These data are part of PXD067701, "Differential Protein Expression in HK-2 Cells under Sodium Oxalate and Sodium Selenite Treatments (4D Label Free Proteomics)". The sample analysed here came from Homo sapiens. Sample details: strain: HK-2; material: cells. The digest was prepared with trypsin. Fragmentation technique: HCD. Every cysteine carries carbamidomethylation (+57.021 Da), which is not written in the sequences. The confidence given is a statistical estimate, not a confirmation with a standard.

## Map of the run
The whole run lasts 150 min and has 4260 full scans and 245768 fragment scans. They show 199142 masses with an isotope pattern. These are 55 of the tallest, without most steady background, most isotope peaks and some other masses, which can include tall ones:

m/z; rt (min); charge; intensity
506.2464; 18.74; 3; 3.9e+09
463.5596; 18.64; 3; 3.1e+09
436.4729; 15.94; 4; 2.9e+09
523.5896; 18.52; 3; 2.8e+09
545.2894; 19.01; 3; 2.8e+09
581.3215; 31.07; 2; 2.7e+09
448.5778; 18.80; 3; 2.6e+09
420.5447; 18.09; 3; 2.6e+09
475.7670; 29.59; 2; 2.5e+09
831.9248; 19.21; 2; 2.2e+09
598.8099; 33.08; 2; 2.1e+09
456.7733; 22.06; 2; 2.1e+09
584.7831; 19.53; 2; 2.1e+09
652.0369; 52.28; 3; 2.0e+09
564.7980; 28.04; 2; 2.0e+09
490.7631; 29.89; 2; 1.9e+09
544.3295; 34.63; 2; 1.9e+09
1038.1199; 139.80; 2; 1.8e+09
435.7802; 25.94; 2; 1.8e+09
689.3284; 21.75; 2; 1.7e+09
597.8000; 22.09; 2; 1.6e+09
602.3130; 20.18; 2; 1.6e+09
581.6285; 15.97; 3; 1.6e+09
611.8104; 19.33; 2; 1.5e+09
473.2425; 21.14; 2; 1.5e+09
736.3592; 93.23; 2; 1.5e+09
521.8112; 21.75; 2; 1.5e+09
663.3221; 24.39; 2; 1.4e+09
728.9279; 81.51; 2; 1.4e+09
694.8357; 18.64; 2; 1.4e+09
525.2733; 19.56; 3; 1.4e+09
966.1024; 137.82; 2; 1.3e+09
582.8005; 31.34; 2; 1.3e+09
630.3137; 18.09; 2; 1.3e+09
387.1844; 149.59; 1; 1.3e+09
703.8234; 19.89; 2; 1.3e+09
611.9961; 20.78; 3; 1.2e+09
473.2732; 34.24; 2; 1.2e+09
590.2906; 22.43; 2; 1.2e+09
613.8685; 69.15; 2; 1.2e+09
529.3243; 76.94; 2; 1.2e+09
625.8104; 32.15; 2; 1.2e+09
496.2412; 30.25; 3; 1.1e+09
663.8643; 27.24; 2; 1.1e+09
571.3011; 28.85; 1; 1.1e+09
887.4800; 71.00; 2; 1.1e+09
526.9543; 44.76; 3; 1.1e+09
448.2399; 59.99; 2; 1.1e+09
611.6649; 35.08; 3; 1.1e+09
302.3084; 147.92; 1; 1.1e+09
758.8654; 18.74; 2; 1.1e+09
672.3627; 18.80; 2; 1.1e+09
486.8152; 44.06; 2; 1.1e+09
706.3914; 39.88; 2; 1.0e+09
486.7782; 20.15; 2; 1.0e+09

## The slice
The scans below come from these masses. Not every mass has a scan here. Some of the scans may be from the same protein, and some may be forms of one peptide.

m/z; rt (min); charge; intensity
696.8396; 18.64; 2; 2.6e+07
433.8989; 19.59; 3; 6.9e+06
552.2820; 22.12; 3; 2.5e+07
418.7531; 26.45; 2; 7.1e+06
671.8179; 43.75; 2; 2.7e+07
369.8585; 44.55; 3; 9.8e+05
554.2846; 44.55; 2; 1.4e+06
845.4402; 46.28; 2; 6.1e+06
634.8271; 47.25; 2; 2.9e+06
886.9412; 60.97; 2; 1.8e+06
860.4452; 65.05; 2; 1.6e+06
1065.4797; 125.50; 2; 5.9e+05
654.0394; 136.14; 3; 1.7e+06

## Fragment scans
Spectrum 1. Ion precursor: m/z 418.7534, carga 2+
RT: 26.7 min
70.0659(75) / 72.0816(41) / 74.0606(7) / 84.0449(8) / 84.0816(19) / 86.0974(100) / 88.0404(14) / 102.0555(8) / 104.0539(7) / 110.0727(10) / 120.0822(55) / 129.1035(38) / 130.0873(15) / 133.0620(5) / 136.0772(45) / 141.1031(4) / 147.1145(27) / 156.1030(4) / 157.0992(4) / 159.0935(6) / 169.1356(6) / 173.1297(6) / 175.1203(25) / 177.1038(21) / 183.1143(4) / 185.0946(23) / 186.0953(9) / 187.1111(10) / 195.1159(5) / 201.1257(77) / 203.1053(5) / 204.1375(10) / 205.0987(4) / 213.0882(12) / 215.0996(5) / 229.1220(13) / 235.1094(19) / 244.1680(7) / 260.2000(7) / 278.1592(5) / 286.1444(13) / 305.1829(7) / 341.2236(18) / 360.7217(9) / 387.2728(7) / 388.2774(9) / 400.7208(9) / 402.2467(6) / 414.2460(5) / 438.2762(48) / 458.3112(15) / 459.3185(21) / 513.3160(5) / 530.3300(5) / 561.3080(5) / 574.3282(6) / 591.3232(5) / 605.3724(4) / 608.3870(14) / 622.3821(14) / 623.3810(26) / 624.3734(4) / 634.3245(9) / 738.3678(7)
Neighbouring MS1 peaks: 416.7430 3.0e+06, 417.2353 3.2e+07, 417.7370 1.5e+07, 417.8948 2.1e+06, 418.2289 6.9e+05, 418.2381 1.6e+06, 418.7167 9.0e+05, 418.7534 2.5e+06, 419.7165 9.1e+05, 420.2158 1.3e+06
What each peak is:
- imm(P), 70.0659
- imm(K-NH3), 84.0816
- imm(L/I), 86.0974
- a1, 88.0404
- y1-H2O, 129.1035
- y1-NH3, 130.0873
- y1, 147.1145
- int PP, 195.1159
- a2, 201.1257
- b2, 229.1220
- y2, 244.1680
- b3, 286.1444
- y3, 341.2236
- y4, 438.2762
- y6, 608.3870
Likeliest peptide: DIGLPPPK
Certainty: 99%
Alternative assignments: none found
Protein: Large ribosomal subunit protein mL38 (MRPL38, Q96DV4)

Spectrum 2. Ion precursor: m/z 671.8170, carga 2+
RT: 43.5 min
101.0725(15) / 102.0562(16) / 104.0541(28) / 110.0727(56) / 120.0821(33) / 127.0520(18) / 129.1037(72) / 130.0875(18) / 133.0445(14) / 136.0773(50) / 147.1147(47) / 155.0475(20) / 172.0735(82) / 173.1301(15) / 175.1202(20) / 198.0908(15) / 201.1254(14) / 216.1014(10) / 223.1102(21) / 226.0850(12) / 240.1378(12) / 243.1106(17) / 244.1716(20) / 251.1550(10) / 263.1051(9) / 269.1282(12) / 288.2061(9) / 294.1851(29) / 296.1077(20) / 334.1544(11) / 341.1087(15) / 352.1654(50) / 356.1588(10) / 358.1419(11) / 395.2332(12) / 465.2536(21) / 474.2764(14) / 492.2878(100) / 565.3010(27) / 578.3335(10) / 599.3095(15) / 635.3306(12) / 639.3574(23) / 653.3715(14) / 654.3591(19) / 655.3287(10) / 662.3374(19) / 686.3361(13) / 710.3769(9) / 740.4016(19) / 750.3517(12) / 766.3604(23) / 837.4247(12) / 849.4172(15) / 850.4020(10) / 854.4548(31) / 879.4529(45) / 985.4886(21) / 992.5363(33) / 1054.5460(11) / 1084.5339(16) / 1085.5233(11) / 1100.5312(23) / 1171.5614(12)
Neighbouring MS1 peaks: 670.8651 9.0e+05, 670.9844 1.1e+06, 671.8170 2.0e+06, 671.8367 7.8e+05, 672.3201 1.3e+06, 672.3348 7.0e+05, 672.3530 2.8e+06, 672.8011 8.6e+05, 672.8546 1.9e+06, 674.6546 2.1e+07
What each peak is:
- imm(M), 104.0541
- imm(F), 120.0821
- y1-H2O, 129.1037
- y1-NH3, 130.0875
- y1, 147.1147
- b2-NH3, 155.0475
- b2, 172.0735
- b3-NH3, 226.0850
- b3, 243.1106
- y2, 294.1851
- b4-NH3, 341.1087
- b4, 358.1419
- y3, 395.2332
- y4-H2O, 474.2764
- y4, 492.2878
- y5, 639.3574
- y6, 740.4016
- y7-NH3, 837.4247
- y7, 854.4548
- y8, 985.4886
- y9, 1100.5312
- y10, 1171.5614
Likeliest peptide: GNADMNTFPTFK
Certainty: 99%
Alternative assignments: none found
Protein: ATP synthase peripheral stalk subunit F6, mitochondrial (ATP5PF, P18859)

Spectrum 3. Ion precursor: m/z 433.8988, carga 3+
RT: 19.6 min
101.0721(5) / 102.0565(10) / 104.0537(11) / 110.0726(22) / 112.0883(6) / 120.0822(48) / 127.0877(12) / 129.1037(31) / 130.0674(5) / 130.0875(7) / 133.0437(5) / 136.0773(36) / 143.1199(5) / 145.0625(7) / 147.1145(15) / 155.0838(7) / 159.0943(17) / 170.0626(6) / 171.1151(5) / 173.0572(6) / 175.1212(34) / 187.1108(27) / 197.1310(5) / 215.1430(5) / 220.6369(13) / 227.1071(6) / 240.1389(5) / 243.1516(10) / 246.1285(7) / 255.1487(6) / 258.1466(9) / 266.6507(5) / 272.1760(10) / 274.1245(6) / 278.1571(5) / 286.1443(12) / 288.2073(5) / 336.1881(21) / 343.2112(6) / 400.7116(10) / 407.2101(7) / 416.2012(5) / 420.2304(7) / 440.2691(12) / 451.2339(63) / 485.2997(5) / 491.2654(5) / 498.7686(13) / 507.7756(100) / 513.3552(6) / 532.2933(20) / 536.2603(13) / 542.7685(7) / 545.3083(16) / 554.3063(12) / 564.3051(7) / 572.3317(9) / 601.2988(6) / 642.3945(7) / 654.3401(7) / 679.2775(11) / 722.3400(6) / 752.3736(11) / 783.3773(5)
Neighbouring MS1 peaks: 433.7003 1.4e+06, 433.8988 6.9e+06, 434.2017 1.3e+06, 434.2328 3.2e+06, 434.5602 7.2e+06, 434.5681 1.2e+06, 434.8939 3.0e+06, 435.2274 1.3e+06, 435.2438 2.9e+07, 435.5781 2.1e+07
What each peak is:
- imm(E), 102.0565
- imm(R-NH3), 112.0883
- a2, 145.0625
- b2, 173.0572
- y1, 175.1212
- y4++, 243.1516
- a3, 258.1466
- b3, 286.1443
- y6++, 336.1881
- y7++, 400.7116
- y8++, 451.2339
- y4, 485.2997
- y9-H2O++, 498.7686
- y9++, 507.7756
- y6-NH3, 654.3401
- y7-NH3, 783.3773
Likeliest peptide: DGILTEGEGPRR
Certainty: 99%
Alternative assignments: none found
Protein: ERO1-like protein alpha (ERO1A, Q96HE7)

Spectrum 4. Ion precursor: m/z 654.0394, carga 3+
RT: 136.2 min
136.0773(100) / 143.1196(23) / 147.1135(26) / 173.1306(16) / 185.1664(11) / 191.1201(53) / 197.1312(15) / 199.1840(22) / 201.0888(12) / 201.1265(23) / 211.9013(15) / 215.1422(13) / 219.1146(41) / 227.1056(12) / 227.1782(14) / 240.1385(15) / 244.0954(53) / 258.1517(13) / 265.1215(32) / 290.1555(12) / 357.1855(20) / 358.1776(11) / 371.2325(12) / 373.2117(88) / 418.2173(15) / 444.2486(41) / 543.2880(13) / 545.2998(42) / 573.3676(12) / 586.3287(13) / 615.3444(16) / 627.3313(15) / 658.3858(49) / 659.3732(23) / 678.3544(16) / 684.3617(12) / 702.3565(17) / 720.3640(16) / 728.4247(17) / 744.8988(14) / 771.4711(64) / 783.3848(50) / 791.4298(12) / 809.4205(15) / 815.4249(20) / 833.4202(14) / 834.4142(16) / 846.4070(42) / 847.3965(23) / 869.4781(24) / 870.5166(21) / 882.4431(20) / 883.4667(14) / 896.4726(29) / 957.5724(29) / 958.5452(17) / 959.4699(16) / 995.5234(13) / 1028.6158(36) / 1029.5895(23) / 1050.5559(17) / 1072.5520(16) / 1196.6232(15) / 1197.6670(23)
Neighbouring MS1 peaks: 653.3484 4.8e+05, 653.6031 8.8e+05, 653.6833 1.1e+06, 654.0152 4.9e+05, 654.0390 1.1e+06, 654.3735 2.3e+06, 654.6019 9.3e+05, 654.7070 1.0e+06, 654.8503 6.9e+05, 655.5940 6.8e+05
What each peak is:
- y1, 147.1135
- a2, 191.1201
- b2, 219.1146
- y2-H2O, 258.1517
- b3, 290.1555
- int SLVA, 371.2325
- y3, 373.2117
- b5, 418.2173
- y4, 444.2486
- y5, 545.2998
- y6, 658.3858
- y15++, 728.4247
- y7, 771.4711
- b10-H2O, 815.4249
- b10, 833.4202
- y9, 957.5724
- y10, 1028.6158
- b13-H2O, 1072.5520
Likeliest peptide: AFAGASAGSLVASVLLTAPEK
Certainty: 99%
Alternative assignments: none found
Protein: Patatin-like phospholipase domain-containing protein 4 (PNPLA4, P41247)

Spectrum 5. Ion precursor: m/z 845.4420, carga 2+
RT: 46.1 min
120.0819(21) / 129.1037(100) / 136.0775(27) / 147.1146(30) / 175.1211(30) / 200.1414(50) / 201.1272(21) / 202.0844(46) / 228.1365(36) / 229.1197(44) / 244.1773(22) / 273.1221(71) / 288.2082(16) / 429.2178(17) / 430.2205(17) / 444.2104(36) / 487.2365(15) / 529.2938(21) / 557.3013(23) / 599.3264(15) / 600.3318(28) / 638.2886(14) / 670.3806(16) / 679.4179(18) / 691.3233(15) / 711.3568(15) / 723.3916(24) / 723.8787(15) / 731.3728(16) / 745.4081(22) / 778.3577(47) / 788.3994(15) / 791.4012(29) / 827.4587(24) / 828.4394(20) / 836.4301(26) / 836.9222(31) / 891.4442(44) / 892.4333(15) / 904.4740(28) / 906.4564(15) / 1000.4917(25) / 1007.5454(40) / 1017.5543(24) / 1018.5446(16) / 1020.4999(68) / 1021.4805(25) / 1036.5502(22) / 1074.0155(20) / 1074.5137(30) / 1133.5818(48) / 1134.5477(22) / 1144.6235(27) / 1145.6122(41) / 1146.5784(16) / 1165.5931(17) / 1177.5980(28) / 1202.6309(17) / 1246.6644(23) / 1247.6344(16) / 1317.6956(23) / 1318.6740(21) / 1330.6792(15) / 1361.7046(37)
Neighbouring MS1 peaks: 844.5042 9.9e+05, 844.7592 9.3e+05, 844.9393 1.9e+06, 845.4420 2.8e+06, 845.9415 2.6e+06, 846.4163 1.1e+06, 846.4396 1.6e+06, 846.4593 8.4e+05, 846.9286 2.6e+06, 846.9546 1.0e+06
What each peak is:
- y1, 175.1211
- y2, 288.2082
- b4, 444.2104
- b5, 557.3013
- b6, 670.3806
- y5, 691.3233
- y12++, 745.4081
- y6, 778.3577
- precursor-H2O++, 836.4301
- precursor-NH3++, 836.9222
- y7, 891.4442
- y8, 1020.4999
- y9, 1133.5818
- y10, 1246.6644
- y11, 1361.7046
Likeliest peptide: AEKDLLELSCNELR
Certainty: 99%
Alternative assignments: none found
Protein: Cytospin-B (SPECC1, Q5M775)

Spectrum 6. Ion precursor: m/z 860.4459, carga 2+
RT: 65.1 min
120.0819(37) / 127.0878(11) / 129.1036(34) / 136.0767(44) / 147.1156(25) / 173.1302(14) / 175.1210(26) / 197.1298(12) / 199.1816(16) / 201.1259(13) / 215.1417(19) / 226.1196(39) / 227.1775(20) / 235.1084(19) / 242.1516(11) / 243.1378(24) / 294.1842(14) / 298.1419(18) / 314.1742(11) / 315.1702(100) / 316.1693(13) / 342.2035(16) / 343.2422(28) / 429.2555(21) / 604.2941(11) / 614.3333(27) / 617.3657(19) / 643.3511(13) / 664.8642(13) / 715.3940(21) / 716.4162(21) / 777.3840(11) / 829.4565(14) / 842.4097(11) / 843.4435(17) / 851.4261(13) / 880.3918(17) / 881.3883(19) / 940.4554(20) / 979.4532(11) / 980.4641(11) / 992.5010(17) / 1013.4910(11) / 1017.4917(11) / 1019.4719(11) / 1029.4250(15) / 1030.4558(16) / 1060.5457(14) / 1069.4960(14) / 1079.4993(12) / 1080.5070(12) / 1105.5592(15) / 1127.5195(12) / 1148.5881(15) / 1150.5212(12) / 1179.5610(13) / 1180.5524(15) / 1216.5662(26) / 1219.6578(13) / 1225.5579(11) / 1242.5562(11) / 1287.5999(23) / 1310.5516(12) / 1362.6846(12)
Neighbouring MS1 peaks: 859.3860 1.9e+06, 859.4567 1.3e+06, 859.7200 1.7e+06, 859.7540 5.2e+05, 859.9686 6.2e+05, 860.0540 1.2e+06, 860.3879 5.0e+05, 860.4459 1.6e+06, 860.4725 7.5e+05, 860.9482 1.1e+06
What each peak is:
- imm(F), 120.0819
- y3-NH3, 298.1419
- y3, 315.1702
- y11++, 664.8642
- precursor-H2O++, 851.4261
- b9, 1105.5592
- b10-H2O, 1216.5662
Likeliest peptide: FEDPKFEVIEK[Carbamyl]PQA
Certainty: 30%
Alternative assignments: anything else, probability 70%
Protein: ATP synthase peripheral stalk subunit F6, mitochondrial (ATP5PF, P18859), if the peptide is right

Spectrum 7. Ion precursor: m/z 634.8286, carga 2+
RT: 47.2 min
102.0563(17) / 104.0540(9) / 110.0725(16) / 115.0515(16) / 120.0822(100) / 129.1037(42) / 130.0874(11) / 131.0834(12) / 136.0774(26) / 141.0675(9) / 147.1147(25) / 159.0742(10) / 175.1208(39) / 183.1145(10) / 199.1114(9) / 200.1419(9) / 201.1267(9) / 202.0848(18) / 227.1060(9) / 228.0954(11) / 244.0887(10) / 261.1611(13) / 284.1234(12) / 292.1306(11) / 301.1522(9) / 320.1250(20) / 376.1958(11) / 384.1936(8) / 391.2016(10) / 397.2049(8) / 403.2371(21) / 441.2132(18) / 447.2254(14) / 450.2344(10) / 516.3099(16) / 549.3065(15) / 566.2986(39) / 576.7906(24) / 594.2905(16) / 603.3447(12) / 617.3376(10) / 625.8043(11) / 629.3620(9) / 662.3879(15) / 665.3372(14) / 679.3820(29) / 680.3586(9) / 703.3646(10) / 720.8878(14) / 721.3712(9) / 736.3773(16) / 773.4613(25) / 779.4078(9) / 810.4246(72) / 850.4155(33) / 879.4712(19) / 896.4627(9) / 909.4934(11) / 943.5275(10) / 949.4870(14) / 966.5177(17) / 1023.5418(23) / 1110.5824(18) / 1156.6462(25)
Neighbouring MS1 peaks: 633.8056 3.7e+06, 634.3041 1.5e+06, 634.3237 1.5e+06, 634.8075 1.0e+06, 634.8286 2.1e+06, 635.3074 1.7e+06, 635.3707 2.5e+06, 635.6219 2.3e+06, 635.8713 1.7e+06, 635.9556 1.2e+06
What each peak is:
- imm(M), 104.0540
- a2, 131.0834
- imm(Y), 136.0774
- b2-H2O, 141.0675
- y1, 175.1208
- int SGG, 202.0848
- int SGGV, 301.1522
- y6-NH3++, 397.2049
- y3, 403.2371
- b6-H2O, 441.2132
- y4, 566.2986
- y5, 679.3820
- y6, 810.4246
- y7, 909.4934
- y8-NH3, 949.4870
- y8, 966.5177
- y9, 1023.5418
- y10, 1110.5824
Likeliest peptide: GTSGGVMIYIDR
Certainty: 99%
Alternative assignments: none found
Protein: Erlin-1 (ERLIN1, O75477)

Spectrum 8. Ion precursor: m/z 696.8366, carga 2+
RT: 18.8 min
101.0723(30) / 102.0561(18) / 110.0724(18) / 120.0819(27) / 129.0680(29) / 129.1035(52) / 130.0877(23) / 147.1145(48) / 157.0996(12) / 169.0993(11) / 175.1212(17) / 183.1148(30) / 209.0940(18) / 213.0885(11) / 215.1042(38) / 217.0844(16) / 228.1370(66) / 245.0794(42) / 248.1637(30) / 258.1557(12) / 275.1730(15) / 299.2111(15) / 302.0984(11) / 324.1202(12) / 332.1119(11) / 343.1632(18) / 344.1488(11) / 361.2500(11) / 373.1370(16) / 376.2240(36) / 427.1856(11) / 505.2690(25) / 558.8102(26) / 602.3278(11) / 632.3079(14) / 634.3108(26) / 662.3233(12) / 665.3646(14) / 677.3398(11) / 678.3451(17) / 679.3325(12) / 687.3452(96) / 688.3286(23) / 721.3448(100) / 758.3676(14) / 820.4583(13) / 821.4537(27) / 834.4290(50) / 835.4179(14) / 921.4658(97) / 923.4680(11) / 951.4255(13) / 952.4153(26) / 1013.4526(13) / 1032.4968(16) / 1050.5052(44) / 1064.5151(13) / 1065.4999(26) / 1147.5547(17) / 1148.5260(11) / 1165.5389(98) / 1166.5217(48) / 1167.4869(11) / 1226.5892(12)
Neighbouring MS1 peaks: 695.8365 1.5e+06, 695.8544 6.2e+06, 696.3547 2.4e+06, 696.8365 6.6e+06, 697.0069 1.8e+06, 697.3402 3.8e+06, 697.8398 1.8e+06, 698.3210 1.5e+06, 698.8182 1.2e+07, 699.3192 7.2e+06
What each peak is:
- a2, 101.0723
- imm(E), 102.0561
- b2, 129.0680
- y1-H2O, 129.1035
- y1-NH3, 130.0877
- y1, 147.1145
- int VD, 215.1042
- int ES, 217.0844
- b3, 228.1370
- int DE, 245.0794
- y2, 275.1730
- int DES, 332.1119
- b4, 343.1632
- int VDE, 344.1488
- y3, 376.2240
- y4, 505.2690
- y5, 634.3108
- precursor-NH3++, 688.3286
- y6, 721.3448
- y7, 834.4290
- y8, 921.4658
- y9-H2O, 1032.4968
- y9, 1050.5052
- y10, 1165.5389
Likeliest peptide: GAVDESLSEETQK
Certainty: 99%
Alternative assignments: none found
Protein: ERO1-like protein alpha (ERO1A, Q96HE7)

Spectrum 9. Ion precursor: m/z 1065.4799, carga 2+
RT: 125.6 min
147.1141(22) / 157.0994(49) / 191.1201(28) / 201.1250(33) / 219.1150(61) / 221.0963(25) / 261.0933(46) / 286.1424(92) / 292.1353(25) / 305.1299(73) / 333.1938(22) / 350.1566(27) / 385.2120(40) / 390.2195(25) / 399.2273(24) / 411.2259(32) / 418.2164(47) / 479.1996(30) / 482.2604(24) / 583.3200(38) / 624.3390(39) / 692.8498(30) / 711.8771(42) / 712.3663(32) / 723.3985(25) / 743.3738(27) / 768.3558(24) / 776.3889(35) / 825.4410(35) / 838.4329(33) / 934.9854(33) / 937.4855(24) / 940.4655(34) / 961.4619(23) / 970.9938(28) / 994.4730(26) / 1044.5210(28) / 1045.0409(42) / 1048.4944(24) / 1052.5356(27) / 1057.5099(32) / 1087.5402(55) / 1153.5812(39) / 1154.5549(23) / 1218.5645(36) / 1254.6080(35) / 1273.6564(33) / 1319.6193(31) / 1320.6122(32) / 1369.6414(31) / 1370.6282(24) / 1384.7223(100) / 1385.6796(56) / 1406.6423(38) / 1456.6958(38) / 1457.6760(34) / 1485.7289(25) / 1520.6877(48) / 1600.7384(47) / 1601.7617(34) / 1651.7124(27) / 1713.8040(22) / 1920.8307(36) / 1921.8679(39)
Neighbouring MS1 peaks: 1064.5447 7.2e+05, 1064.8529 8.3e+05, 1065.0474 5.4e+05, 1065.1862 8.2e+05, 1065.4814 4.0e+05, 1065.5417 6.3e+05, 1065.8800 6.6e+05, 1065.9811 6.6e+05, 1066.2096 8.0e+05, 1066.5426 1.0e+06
What each peak is:
- y1, 147.1141
- a2, 191.1201
- b2, 219.1150
- b3, 350.1566
- y3, 411.2259
- b4, 479.1996
- y4, 482.2604
- y5, 583.3200
- y7, 825.4410
- y8, 940.4655
- y9, 1087.5402
- y10, 1218.5645
- y11, 1319.6193
- y11 isotope, 1320.6122
- y12, 1406.6423
- y13, 1520.6877
- y14, 1651.7124
Likeliest peptide: AFMEMNSTMFDELTATYK
Certainty: 99%
Alternative assignments: none found
Protein: Serine/threonine-protein phosphatase 2A 56 kDa regulatory subunit epsilon isoform (PPP2R5E, Q16537)

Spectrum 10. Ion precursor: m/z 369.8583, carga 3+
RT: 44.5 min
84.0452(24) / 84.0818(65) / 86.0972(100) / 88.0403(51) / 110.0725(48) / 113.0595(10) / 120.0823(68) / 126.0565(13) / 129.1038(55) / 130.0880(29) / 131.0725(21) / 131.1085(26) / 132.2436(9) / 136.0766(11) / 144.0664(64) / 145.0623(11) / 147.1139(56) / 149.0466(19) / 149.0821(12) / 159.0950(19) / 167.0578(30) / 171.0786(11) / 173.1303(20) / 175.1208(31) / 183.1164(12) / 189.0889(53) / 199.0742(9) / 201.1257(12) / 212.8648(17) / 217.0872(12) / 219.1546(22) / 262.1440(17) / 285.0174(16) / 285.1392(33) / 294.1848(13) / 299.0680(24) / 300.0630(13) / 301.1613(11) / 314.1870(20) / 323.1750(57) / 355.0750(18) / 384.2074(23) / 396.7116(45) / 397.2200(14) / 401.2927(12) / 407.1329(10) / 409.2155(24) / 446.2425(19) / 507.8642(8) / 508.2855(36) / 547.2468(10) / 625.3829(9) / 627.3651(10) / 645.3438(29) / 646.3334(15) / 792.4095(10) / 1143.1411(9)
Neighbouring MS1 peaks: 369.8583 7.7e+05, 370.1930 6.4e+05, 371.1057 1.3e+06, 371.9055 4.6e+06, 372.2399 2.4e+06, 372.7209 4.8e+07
What each peak is:
- imm(K-NH3), 84.0818
- a1, 88.0403
- imm(H), 110.0725
- imm(F), 120.0823
- y1-H2O, 129.1038
- y1-NH3, 130.0880
- y1, 147.1139
- a2, 189.0889
- b2-H2O, 199.0742
- b2, 217.0872
- y2, 262.1440
- y5++, 323.1750
- int VFH, 384.2074
- y6++, 396.7116
- y3, 409.2155
- y7++, 446.2425
- y4, 508.2855
- y5, 645.3438
- y6, 792.4095
Likeliest peptide: DTVFHVFDK
Certainty: 99%
Alternative assignments: none found
Protein: Exosome complex exonuclease RRP44 (DIS3, Q9Y2L1)

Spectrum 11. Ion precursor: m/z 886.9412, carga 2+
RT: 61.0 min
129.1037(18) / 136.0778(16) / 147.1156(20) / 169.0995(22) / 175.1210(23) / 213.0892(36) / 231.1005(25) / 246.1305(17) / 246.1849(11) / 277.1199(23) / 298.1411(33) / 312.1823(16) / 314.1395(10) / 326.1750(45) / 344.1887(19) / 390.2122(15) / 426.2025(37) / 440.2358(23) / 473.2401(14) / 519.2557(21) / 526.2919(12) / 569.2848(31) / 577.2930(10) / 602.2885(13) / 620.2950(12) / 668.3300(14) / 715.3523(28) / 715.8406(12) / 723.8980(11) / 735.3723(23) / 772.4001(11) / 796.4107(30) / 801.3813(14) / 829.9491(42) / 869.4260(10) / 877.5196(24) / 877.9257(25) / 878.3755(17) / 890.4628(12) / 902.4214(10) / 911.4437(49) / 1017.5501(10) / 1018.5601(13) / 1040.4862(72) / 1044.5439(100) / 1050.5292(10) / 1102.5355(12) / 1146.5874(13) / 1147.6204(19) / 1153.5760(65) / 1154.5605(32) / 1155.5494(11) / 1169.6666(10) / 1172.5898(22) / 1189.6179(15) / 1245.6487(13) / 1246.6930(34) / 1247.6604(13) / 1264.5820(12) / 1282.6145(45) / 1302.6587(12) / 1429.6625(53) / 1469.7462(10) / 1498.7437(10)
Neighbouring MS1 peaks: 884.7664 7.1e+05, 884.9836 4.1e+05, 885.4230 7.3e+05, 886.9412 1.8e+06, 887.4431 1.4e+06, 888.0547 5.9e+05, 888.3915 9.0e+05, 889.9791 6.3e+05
What each peak is:
- y1, 175.1210
- b2-H2O, 213.0892
- b2, 231.1005
- int FE, 277.1199
- y2, 312.1823
- b3-H2O, 326.1750
- b3, 344.1887
- y3, 440.2358
- b4-H2O, 473.2401
- y4, 569.2848
- y9++, 577.2930
- b5-H2O, 602.2885
- b5, 620.2950
- y11++, 715.3523
- y6, 796.4107
- precursor-H2O++, 877.9257
- y7, 911.4437
- y8, 1040.4862
- y9, 1153.5760
- y10-H2O, 1264.5820
- y10, 1282.6145
- y11, 1429.6625
Likeliest peptide: ETIFELEDQVEQHR
Certainty: 99%
Alternative assignments: none found
Protein: Cytospin-B (SPECC1, Q5M775)

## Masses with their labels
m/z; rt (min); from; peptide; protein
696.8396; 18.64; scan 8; GAVDESLSEETQK; ERO1A
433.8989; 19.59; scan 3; DGILTEGEGPRR; ERO1A
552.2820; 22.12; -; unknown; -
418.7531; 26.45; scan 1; DIGLPPPK; MRPL38
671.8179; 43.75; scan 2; GNADMNTFPTFK; ATP5PF
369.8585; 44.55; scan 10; DTVFHVFDK; DIS3
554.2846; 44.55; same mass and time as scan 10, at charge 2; DTVFHVFDK; DIS3
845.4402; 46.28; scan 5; AEKDLLELSCNELR; SPECC1
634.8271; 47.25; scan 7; GTSGGVMIYIDR; ERLIN1
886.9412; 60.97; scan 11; ETIFELEDQVEQHR; SPECC1
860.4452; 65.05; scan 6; FEDPKFEVIEK[Carbamyl]PQA (only a guess); ATP5PF, if the peptide is right
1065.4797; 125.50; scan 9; AFMEMNSTMFDELTATYK; PPP2R5E
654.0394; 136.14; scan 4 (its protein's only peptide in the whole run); AFAGASAGSLVASVLLTAPEK; PNPLA4 (rests on one peptide)

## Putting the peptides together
- Scans 3 and 8: 2 peptides of ERO1-like protein alpha (ERO1A, Q96HE7). These scans cover residues 138-150 and 289-300 of its 468 residues.
- Scans 5 and 11: 2 peptides of Cytospin-B (SPECC1, Q5M775). These scans cover residues 589-602 and 663-676 of its 1068 residues.